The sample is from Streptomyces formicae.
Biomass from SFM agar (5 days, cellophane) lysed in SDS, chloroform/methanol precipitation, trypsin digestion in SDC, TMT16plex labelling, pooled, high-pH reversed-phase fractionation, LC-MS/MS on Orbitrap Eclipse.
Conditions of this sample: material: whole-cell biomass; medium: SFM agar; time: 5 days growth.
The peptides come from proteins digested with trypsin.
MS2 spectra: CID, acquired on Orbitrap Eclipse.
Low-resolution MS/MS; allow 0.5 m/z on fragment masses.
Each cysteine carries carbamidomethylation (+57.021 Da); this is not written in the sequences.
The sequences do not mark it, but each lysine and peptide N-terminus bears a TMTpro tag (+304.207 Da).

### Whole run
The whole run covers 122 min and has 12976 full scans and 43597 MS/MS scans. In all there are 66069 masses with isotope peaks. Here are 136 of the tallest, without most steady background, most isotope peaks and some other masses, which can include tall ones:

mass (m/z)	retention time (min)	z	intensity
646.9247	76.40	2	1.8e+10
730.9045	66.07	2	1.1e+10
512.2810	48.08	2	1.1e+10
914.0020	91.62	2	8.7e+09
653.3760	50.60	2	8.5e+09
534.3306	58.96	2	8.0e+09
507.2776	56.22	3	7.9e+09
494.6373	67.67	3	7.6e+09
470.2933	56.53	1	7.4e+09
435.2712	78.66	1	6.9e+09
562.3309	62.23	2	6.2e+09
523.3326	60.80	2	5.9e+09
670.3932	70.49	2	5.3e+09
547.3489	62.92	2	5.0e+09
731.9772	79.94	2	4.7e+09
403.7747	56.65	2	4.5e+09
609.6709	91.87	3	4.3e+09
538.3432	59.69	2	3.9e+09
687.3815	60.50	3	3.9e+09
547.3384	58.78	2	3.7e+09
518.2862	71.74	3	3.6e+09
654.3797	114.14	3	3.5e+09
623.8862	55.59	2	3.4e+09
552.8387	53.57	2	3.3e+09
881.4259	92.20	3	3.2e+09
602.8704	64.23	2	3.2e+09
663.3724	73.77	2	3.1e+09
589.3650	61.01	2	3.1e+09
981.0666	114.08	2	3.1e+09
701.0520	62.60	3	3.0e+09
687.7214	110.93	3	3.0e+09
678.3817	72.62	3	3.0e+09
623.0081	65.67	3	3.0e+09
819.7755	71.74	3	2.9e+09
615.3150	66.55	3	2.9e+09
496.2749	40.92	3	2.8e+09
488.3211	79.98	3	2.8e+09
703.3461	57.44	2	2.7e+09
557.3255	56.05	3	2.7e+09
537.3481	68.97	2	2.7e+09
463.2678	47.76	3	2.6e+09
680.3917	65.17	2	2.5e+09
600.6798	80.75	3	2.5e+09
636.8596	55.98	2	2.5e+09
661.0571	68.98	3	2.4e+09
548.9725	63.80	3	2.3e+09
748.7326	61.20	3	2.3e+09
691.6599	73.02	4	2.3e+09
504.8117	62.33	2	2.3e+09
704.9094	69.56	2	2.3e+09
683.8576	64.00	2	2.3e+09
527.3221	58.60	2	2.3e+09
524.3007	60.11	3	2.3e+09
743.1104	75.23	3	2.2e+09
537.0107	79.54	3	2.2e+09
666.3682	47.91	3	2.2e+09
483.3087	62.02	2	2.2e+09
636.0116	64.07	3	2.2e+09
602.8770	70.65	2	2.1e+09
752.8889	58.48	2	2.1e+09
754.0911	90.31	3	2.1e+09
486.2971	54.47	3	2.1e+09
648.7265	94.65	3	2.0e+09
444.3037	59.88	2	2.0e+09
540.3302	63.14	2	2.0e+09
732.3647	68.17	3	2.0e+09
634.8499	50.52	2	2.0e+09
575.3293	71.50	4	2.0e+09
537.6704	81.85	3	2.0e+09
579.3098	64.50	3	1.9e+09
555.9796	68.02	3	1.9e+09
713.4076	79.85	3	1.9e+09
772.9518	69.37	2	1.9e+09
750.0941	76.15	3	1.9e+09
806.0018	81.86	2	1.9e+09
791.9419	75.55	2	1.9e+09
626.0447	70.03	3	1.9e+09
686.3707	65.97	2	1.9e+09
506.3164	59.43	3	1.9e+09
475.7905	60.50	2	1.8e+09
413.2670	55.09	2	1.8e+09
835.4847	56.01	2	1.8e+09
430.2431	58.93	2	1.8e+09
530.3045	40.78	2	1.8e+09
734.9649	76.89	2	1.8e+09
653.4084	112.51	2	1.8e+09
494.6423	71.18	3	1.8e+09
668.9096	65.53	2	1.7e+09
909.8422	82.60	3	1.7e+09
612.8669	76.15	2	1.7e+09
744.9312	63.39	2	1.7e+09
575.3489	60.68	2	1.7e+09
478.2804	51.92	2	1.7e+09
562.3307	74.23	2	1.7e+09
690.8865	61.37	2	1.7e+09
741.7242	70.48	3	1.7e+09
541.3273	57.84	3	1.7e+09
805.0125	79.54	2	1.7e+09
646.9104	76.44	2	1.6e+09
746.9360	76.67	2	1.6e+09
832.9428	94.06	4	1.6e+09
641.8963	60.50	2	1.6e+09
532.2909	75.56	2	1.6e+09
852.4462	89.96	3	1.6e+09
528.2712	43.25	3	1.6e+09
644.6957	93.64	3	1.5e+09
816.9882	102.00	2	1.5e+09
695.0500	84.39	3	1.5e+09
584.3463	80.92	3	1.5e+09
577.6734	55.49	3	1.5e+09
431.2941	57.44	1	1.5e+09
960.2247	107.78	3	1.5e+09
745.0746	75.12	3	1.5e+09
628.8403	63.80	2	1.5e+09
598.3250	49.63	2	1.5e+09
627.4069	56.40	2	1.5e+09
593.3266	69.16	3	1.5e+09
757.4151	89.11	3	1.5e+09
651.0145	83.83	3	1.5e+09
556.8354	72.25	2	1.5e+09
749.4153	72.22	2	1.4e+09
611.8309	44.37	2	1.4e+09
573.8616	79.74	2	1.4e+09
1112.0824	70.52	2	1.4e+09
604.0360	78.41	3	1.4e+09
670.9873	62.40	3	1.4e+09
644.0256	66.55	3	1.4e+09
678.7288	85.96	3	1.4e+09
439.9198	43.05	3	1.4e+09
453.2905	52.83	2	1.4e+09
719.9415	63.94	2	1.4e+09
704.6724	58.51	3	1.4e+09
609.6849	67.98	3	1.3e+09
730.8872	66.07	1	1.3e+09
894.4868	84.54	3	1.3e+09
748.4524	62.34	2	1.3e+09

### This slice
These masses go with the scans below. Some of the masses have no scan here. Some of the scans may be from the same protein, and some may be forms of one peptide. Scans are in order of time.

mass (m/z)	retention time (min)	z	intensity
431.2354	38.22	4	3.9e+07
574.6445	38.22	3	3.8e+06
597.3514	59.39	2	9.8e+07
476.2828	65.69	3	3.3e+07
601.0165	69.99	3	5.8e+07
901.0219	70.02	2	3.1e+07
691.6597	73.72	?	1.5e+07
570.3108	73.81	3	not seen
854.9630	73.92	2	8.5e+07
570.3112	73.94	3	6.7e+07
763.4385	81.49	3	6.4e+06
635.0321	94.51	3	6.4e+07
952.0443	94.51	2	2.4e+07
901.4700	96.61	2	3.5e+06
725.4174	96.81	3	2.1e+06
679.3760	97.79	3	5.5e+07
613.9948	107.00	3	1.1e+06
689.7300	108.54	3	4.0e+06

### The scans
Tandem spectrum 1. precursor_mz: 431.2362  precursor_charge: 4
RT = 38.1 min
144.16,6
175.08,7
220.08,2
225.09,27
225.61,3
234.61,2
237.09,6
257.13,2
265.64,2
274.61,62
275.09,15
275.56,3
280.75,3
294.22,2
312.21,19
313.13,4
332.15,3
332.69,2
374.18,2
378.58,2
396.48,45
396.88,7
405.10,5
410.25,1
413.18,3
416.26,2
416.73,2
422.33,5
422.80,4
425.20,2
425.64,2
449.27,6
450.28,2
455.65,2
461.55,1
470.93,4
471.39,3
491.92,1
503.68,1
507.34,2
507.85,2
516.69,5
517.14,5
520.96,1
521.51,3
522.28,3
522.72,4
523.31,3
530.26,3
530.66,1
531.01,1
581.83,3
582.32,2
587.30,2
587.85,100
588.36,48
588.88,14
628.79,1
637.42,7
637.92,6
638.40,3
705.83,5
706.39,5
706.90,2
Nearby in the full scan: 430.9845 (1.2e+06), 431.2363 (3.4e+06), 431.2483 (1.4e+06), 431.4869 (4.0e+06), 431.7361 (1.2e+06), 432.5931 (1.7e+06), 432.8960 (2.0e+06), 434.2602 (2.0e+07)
Putative IDs: {"VRPICEDVHHR": "near certain"}
Source protein: Histidinol dehydrogenase (hisD, A0A291Q5H6)
Ion assignments:
175.08 → y1
312.21 → y2
449.27 → y3
225.09 → y3^2+
274.61 → y4^2+
332.15 → y5^2+
396.48 → y6^2+
581.83 → y9^2+
587.85 → b7^2+
637.42 → b8^2+
450.28 → y3 iso1

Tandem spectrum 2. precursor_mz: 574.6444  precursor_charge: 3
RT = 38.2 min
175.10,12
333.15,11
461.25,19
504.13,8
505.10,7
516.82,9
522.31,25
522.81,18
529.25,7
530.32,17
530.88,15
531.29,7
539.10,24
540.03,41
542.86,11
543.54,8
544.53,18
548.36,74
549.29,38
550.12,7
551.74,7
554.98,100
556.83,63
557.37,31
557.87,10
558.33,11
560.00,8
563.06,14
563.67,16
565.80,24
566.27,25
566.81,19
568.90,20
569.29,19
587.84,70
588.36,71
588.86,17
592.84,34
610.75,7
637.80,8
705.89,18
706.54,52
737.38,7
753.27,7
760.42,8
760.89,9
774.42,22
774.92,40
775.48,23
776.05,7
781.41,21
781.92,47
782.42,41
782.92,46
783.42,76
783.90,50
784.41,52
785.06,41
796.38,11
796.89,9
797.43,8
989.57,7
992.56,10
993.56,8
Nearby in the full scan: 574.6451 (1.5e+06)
Putative IDs: {"VRPICEDVHHR": "very likely"}
Source protein: Histidinol dehydrogenase (hisD, A0A291Q5H6)
Ion assignments:
175.10 → y1
548.36 → y4
587.84 → b7^2+
705.89 → b9^2+
774.42 → b10^2+
516.82 → b10^3+
530.32 → b6^2+ or y4-H2O
568.90 → precursor-H2O^3+

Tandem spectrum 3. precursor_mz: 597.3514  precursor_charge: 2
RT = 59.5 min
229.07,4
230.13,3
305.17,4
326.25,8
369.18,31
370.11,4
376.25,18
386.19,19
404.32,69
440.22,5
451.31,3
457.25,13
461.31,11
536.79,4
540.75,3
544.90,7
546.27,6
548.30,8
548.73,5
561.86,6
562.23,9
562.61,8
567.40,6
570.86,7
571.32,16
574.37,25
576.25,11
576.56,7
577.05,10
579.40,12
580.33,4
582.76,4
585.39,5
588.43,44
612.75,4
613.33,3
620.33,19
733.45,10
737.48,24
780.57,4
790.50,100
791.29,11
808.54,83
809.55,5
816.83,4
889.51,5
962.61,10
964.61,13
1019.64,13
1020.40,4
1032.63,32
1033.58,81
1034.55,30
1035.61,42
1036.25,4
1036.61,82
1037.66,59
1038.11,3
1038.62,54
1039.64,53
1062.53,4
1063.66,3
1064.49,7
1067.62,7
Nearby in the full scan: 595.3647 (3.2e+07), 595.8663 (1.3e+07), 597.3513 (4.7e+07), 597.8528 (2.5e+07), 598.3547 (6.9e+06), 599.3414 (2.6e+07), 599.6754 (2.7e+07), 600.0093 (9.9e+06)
Putative IDs: {"VGLYAPGGR": "near certain"}
Source protein: Histidinol dehydrogenase (hisD, A0A291Q5H6)
Ion assignments:
386.19 → y4
457.25 → y5
620.33 → y6
733.45 → y7
790.50 → y8
404.32 → b1
461.31 → b2
574.37 → b3
737.48 → b4
808.54 → b5
962.61 → b7
1019.64 → b8
369.18 → y4-NH3
440.22 → y5-NH3
376.25 → a1
780.57 → a5
588.43 → precursor-H2O^2+
370.11 → y4-NH3 iso1
809.55 → b5 iso1

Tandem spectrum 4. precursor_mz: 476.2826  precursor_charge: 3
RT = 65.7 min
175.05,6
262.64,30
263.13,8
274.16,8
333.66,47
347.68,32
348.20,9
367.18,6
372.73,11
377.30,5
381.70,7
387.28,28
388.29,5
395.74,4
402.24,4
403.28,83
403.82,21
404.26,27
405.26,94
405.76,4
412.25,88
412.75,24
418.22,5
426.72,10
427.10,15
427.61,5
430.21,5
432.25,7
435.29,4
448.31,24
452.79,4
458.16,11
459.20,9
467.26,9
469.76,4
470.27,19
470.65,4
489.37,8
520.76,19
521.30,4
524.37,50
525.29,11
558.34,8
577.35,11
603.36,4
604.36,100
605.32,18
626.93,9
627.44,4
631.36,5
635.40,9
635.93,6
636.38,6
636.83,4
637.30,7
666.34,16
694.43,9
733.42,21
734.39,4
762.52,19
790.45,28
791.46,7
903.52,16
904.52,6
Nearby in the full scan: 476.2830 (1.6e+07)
Putative IDs: {"LADEHGILVR": "very likely"}
Source protein: histidinol-phosphate transaminase (KY5_0651, A0A291Q1S7)
Ion assignments:
175.05 → y1
274.16 → y2
387.28 → y3
694.43 → y6
347.68 → y6^2+
412.25 → y7^2+
469.76 → y8^2+
418.22 → b1
489.37 → b2
604.36 → b3
733.42 → b4
520.76 → b7^2+
577.35 → b8^2+
626.93 → b9^2+
403.28 → y7-H2O^2+
426.72 → b5-H2O^2+
388.29 → y3 iso1
605.32 → b3 iso1
734.39 → b4 iso1

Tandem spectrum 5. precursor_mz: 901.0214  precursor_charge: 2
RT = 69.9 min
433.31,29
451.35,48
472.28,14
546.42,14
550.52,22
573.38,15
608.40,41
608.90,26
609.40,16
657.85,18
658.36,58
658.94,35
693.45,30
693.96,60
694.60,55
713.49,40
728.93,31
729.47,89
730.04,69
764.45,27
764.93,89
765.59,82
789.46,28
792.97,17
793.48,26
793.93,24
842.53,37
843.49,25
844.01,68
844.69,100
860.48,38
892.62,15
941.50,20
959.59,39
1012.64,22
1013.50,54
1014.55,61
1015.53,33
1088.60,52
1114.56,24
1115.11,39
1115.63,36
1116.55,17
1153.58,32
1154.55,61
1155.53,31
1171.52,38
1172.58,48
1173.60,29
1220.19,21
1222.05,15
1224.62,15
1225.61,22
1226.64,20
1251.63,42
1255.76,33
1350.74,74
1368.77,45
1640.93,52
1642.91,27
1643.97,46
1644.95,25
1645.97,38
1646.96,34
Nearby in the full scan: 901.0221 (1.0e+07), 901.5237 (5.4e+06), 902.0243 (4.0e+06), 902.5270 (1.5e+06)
Putative IDs: {"QINEAVEYVK": "near certain"}
Source protein: Chaperone protein DnaK (KY5_6294c, A0A291QIA0)
Ion assignments:
451.35 → y1
550.52 → y2
713.49 → y3
842.53 → y4
1012.64 → y6
1255.76 → y8
1368.77 → y9
433.31 → b1
546.42 → b2
789.46 → b4
860.48 → b5
959.59 → b6
1088.60 → b7
1251.63 → b8
1350.74 → b9
941.50 → y5 or b6-H2O

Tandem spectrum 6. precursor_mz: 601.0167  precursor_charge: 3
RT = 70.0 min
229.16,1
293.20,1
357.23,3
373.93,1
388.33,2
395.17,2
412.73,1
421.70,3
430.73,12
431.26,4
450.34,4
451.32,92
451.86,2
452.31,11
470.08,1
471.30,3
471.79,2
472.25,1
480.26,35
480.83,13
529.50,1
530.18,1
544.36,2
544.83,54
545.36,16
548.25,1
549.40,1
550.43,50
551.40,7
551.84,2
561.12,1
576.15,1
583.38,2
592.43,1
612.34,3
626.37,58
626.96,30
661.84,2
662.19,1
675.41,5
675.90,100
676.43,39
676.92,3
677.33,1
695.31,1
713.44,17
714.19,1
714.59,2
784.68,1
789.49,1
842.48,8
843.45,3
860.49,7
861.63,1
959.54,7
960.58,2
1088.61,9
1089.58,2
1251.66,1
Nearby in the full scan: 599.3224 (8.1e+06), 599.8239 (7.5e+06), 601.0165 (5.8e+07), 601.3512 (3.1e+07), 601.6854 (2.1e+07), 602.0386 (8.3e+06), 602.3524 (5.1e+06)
Same neutral mass as scan 5, in a different charge state and at about the same time. Shared peaks include that scan's b5, b6, b7, b8, y1, y2 and y3.
Putative IDs: {"QINEAVEYVK": "near certain"}
Source protein: Chaperone protein DnaK (KY5_6294c, A0A291QIA0)
Ion assignments:
451.32 → y1
550.43 → y2
713.44 → y3
357.23 → y3^2+
860.49 → b5
430.73 → b5^2+
959.54 → b6
480.26 → b6^2+
1088.61 → b7
544.83 → b7^2+
1251.66 → b8
626.37 → b8^2+
675.90 → b9^2+
551.40 → y2 iso1
861.63 → b5 iso1
960.58 → b6 iso1
1089.58 → b7 iso1

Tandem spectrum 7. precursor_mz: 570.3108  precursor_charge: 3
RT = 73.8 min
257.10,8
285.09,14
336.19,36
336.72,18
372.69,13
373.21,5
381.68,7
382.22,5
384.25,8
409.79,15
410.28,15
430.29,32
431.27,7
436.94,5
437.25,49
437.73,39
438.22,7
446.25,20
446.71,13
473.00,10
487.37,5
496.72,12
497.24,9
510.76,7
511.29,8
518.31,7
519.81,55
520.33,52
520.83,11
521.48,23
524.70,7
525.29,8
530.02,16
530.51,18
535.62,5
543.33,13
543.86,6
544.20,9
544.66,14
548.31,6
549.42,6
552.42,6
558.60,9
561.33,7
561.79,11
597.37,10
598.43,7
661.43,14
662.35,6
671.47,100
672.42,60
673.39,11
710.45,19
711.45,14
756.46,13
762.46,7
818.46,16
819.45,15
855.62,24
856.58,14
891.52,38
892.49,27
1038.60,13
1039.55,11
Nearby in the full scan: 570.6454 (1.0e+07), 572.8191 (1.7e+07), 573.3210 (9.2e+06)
Putative IDs: {"GDALTEFPSGAALR": "near certain"}
Source protein: Histidinol dehydrogenase (hisD, A0A291Q5H6)
Ion assignments:
430.29 → y4
487.37 → y5
671.47 → y7
336.19 → y7^2+
818.46 → y8
409.79 → y8^2+
548.31 → b3
661.43 → b4
762.46 → b5
891.52 → b6
1038.60 → b7
519.81 → b7^2+
431.27 → y4 iso1
662.35 → b4 iso1
892.49 → b6 iso1

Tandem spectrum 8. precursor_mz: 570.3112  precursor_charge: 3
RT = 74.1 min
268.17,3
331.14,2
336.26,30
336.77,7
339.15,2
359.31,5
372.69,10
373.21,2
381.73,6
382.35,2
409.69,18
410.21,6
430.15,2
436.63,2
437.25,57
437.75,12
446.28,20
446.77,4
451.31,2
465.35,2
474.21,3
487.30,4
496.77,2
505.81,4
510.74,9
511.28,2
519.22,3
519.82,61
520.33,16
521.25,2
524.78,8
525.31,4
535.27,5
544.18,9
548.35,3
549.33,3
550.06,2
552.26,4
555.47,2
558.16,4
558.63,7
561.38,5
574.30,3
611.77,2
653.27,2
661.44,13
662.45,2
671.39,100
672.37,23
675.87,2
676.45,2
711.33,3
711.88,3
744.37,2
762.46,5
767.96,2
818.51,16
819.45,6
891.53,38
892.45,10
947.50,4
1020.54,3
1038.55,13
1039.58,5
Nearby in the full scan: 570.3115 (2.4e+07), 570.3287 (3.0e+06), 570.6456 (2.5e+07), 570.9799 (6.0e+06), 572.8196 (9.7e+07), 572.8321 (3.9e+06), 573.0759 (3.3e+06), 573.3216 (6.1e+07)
The same precursor as scan 7 and at about the same time. The peaks in common include that scan's b6, b7, b7^2+, y5, y7, y7^2+, y8 and y8^2+.
Putative IDs: {"GDALTEFPSGAALR": "near certain"}
Source protein: Histidinol dehydrogenase (hisD, A0A291Q5H6)
Ion assignments:
359.31 → y3
487.30 → y5
574.30 → y6
671.39 → y7
336.26 → y7^2+
818.51 → y8
409.69 → y8^2+
947.50 → y9
474.21 → y9^2+
524.78 → y10^2+
548.35 → b3
661.44 → b4
762.46 → b5
891.53 → b6
446.28 → b6^2+
1038.55 → b7
519.82 → b7^2+
675.87 → b11^2+
767.96 → b13^2+
1020.54 → b7-H2O
510.74 → b7-H2O^2+
662.45 → b4 iso1
672.37 → y7 iso1
819.45 → y8 iso1
892.45 → b6 iso1
1039.58 → b7 iso1

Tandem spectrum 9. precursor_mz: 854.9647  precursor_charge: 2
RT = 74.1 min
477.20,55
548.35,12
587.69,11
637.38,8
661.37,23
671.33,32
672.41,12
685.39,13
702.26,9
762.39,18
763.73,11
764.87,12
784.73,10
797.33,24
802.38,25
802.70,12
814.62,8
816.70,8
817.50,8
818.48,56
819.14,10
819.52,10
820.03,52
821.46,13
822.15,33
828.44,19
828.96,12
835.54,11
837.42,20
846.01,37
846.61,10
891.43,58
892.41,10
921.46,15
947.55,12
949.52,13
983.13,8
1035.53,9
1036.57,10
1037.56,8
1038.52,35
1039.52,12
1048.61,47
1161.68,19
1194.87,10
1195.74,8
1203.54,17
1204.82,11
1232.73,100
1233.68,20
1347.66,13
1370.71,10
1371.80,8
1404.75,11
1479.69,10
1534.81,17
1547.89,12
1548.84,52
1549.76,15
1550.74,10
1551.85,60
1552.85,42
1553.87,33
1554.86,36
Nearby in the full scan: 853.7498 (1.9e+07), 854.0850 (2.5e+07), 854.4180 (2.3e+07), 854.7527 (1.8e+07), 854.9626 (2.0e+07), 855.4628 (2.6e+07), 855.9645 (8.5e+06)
Same neutral mass as scan 8, in a different charge state and at about the same time. The peaks in common include scan 8's b3, b4, b5, b6, b7, y7, y8 and y9.
Putative IDs: {"GDALTEFPSGAALR": "near certain"}
Source protein: Histidinol dehydrogenase (hisD, A0A291Q5H6)
Ion assignments:
671.33 → y7
818.48 → y8
947.55 → y9
1048.61 → y10
1161.68 → y11
1232.73 → y12
1347.66 → y13
477.20 → b2
548.35 → b3
661.37 → b4
762.39 → b5
891.43 → b6
1038.52 → b7
1534.81 → b13
846.01 → precursor-H2O^2+
672.41 → y7 iso1
892.41 → b6 iso1
1039.52 → b7 iso1
1233.68 → y12 iso1

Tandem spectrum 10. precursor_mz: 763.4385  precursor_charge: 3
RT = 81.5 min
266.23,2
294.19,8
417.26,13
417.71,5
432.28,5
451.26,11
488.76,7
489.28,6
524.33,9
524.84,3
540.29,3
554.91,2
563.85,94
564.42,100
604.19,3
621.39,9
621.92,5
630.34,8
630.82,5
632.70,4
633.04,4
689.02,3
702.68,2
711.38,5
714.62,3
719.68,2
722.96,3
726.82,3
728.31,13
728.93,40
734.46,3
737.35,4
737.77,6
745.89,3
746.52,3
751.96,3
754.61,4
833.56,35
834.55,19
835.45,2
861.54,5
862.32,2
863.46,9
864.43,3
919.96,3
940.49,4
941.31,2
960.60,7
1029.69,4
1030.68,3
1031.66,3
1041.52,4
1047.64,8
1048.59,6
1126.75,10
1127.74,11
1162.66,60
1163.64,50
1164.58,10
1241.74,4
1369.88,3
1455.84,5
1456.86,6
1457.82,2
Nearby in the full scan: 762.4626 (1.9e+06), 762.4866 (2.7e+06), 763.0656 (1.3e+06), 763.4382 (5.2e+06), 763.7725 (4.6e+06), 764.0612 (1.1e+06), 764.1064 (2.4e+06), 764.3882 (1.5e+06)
Putative IDs: {"GGTTLEIADPPVPDGLK": "near certain"}
Source protein: Secreted protein (KY5_3197c, A0A291Q9R2)
Ion assignments:
451.26 → y1
564.42 → y2
833.56 → y5
417.26 → y5^2+
1029.69 → y7
1126.75 → y8
563.85 → y8^2+
734.46 → b5
1047.64 → b8
524.33 → b8^2+
1162.66 → b9
630.34 → b10^2+
1455.84 → b12
728.31 → b12^2+
554.91 → y8-H2O^2+
1030.68 → y7 iso1
1048.59 → b8 iso1
1163.64 → b9 iso1

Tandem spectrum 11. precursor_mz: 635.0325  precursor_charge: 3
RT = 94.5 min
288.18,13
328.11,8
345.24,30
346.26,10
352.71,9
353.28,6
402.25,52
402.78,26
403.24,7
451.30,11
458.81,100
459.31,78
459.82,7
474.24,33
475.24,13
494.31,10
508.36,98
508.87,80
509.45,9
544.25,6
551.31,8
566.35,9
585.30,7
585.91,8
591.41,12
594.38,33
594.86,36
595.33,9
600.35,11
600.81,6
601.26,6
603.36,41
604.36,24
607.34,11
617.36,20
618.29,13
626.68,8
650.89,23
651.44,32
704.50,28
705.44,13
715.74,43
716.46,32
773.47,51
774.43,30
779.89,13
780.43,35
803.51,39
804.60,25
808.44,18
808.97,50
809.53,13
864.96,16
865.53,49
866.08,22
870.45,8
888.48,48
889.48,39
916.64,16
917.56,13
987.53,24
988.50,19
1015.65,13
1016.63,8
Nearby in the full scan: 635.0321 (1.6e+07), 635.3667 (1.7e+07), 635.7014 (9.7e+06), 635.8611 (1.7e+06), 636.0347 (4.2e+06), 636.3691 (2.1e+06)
Putative IDs: {"QSAIVLVDGLEEGLR": "toss-up", "QSAIVLVDGIEEGLR": "toss-up"}
I/L variants: identical fragment masses.
Source protein: Histidinol dehydrogenase (hisD, A0A291Q5H6)
Ion assignments under the best match:
288.18 → y2
345.24 → y3
474.24 → y4
603.36 → y5
716.46 → y6
773.47 → y7
888.48 → y8
987.53 → y9
494.31 → y9^2+
600.35 → y11^2+
591.41 → b3
704.50 → b4
803.51 → b5
916.64 → b6
1015.65 → b7
508.36 → b7^2+
594.38 → b9^2+
650.89 → b10^2+
715.74 → b11^2+
780.43 → b12^2+
808.44 → b13^2+
864.96 → b14^2+
870.45 → y8-H2O
475.24 → y4 iso1
705.44 → b4 iso1
774.43 → y7 iso1
804.60 → b5 iso1
1016.63 → b7 iso1

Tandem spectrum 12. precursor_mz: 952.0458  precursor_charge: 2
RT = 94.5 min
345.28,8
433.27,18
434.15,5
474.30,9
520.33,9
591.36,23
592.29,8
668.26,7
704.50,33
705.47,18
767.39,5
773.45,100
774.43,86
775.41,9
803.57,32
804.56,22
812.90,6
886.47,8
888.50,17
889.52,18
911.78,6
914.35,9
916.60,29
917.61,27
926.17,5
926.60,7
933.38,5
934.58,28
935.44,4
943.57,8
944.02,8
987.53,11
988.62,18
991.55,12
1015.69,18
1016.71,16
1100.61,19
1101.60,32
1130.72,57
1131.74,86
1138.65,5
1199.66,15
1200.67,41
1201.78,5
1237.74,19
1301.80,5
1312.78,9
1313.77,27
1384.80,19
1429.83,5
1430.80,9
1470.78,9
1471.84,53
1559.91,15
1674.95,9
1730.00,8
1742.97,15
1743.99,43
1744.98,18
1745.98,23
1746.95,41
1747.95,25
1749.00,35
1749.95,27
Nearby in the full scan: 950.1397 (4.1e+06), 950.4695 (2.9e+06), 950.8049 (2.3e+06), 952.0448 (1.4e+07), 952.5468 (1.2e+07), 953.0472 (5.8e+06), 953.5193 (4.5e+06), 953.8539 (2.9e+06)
Putative IDs: {"QSAIVLVDGLEEGLR": "toss-up", "QSAIVLVDGIEEGLR": "toss-up"}
I/L variants: identical fragment masses.
Source protein: Histidinol dehydrogenase (hisD, A0A291Q5H6)
Ion assignments under the best match:
345.28 → y3
474.30 → y4
773.45 → y7
888.50 → y8
987.53 → y9
1100.61 → y10
1199.66 → y11
1312.78 → y12
1470.78 → y14
433.27 → b1
520.33 → b2
591.36 → b3
704.50 → b4
803.57 → b5
916.60 → b6
1015.69 → b7
1130.72 → b8
1429.83 → b11
944.02 → precursor-NH3^2+
434.15 → b1 iso1
592.29 → b3 iso1
705.47 → b4 iso1
804.56 → b5 iso1

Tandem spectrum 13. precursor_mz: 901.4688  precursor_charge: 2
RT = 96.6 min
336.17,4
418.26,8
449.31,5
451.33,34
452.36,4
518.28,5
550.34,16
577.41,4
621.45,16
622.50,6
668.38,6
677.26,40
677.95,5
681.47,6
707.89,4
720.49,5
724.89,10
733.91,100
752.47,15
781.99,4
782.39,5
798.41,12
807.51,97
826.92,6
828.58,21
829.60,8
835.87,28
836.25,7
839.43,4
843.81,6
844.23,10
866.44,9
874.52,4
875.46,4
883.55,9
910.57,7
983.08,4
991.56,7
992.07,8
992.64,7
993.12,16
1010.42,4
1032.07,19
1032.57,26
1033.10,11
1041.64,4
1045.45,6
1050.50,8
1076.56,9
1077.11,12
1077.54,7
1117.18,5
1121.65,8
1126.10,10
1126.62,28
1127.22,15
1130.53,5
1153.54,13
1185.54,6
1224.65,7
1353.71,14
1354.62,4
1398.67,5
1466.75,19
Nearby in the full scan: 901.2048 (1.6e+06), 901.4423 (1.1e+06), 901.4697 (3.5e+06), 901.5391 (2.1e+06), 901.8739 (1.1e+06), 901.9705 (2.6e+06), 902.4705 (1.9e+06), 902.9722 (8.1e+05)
Putative IDs: not identified

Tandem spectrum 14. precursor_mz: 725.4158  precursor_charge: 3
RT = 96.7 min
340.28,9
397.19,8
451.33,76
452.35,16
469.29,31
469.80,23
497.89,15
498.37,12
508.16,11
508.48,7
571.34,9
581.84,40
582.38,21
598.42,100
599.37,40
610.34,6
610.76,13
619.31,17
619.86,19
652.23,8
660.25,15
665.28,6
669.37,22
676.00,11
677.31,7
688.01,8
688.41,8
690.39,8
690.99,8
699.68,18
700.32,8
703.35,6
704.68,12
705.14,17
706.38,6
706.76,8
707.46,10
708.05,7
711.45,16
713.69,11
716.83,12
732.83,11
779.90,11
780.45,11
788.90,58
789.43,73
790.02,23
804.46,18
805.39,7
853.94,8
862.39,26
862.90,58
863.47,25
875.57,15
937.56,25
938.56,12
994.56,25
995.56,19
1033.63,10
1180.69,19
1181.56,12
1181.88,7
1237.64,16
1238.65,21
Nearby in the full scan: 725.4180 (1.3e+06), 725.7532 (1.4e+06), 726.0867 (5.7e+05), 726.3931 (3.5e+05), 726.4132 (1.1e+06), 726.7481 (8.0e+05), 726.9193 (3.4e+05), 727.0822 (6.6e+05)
Putative IDs: {"VSDVVAGTFGPELFK": "near certain"}
Source protein: CHAT domain-containing protein (KY5_6297c, A0A291QIP4)
Ion assignments:
451.33 → y1
598.42 → y2
711.45 → y3
937.56 → y5
469.29 → y5^2+
994.56 → y6
497.89 → y6^2+
571.34 → y7^2+
804.46 → b5
875.57 → b6
1033.63 → b8
1180.69 → b9
1237.64 → b10
619.31 → b10^2+
732.83 → b12^2+
788.90 → b13^2+
862.90 → b14^2+
688.41 → b4-NH3
508.48 → b8-H2O^2+
581.84 → b9-H2O^2+
610.34 → b10-H2O^2+
779.90 → b13-H2O^2+
452.35 → y1 iso1
599.37 → y2 iso1
805.39 → b5 iso1
938.56 → y5 iso1
995.56 → y6 iso1
1181.56 → b9 iso1

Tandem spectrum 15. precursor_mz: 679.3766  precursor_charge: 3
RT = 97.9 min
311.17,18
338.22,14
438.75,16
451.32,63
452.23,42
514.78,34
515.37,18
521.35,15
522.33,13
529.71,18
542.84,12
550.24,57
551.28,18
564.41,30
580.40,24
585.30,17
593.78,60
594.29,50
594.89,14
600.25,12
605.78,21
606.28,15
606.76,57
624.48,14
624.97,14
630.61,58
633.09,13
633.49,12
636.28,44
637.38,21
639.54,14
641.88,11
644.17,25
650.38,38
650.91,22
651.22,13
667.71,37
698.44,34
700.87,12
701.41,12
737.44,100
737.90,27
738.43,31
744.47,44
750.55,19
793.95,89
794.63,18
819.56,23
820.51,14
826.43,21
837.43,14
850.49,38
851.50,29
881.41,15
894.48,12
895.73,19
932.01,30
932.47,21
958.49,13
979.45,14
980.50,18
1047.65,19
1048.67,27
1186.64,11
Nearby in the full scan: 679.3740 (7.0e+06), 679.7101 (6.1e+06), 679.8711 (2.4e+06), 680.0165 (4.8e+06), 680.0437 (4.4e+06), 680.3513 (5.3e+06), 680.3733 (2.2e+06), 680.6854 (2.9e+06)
Putative IDs: unidentified

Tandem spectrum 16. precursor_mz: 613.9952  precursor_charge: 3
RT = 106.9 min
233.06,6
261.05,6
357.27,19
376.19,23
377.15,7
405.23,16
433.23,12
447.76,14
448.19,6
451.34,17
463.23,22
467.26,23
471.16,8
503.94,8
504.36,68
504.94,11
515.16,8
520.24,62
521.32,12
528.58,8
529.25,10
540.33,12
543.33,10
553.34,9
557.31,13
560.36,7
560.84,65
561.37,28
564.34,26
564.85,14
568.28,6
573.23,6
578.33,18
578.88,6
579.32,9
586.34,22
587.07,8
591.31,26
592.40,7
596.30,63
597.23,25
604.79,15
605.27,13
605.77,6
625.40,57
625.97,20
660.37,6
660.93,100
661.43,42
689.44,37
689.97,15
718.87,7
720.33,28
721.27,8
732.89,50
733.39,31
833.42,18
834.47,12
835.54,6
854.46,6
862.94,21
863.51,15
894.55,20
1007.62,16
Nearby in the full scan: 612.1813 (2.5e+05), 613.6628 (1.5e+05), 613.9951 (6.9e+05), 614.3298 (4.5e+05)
Putative IDs: {"DVFVEIIEAGSPYP": "very likely"}
Source protein: Chaperone protein DnaK (KY5_6294c, A0A291QIA0)
Ion assignments:
376.19 → y3
463.23 → y4
520.24 → y5
591.31 → y6
720.33 → y7
833.42 → y8
894.55 → b5
1007.62 → b6
504.36 → b6^2+
560.84 → b7^2+
625.40 → b8^2+
660.93 → b9^2+
689.44 → b10^2+
732.89 → b11^2+
862.94 → b13^2+
261.05 → y2-H2O
573.23 → y6-H2O
578.88 → y11-H2O^2+
377.15 → y3 iso1
521.32 → y5 iso1
592.40 → y6 iso1
721.27 → y7 iso1
834.47 → y8 iso1

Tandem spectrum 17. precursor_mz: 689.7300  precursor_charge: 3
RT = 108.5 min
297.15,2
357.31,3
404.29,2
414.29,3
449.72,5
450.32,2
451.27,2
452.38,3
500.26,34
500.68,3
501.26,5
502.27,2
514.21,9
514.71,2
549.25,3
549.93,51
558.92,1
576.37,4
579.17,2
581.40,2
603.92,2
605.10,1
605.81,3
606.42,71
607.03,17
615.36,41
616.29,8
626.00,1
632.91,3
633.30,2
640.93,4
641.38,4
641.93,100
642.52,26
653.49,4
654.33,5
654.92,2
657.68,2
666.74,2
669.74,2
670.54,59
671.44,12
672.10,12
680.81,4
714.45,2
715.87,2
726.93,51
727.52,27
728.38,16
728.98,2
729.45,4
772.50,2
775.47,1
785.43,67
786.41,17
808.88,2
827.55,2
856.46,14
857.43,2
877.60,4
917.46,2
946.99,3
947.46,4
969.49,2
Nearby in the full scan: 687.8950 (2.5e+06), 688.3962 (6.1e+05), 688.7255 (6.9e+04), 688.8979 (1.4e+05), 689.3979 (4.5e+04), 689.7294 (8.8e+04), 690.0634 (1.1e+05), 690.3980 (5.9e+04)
Putative IDs: {"VPAAALAEALAGLDPEVR": "near certain"}
Source protein: Histidinol dehydrogenase (hisD, A0A291Q5H6)
Ion assignments:
500.26 → y4
615.36 → y5
728.38 → y6
785.43 → y7
856.46 → y8
969.49 → y9
514.21 → b8^2+
549.93 → b9^2+
606.42 → b10^2+
641.93 → b11^2+
670.54 → b12^2+
726.93 → b13^2+
946.99 → b17^2+
632.91 → b11-H2O^2+
616.29 → y5 iso1
786.41 → y7 iso1
857.43 → y8 iso1

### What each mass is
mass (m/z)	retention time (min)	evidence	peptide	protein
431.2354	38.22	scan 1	VRPICEDVHHR	hisD
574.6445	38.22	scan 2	VRPICEDVHHR	hisD
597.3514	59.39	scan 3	VGLYAPGGR	hisD
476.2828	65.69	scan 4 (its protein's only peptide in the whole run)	LADEHGILVR	histidinol-phosphate transaminase (A0A291Q1S7) (rests on one peptide)
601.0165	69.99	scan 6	QINEAVEYVK	Chaperone protein DnaK (A0A291QIA0)
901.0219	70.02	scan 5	QINEAVEYVK	Chaperone protein DnaK (A0A291QIA0)
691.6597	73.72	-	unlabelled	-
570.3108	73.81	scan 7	GDALTEFPSGAALR	hisD
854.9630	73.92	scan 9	GDALTEFPSGAALR	hisD
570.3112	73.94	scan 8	GDALTEFPSGAALR	hisD
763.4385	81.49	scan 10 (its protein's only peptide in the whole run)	GGTTLEIADPPVPDGLK	Secreted protein (A0A291Q9R2) (rests on one peptide)
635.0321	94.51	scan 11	QSAIVLVDGLEEGLR (I or L uncertain)	hisD
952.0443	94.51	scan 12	QSAIVLVDGLEEGLR (I or L uncertain)	hisD
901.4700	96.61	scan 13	unlabelled	-
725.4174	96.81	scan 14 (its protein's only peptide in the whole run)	VSDVVAGTFGPELFK	CHAT domain-containing protein (A0A291QIP4) (rests on one peptide)
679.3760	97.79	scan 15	unlabelled	-
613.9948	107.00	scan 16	DVFVEIIEAGSPYP	Chaperone protein DnaK (A0A291QIA0)
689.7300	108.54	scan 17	VPAAALAEALAGLDPEVR	hisD

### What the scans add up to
- Scans 1, 2, 3, 7, 8, 9, 11, 12 and 17: 5 peptides of Histidinol dehydrogenase (hisD, A0A291Q5H6). These scans cover residues 9-22, 39-49, 71-88, 130-138 and 313-327 of its 443 residues.
- Scans 5, 6 and 16: 2 peptides of Chaperone protein DnaK (KY5_6294c, A0A291QIA0). These scans cover residues 449-462 and 651-660 of its 713 residues.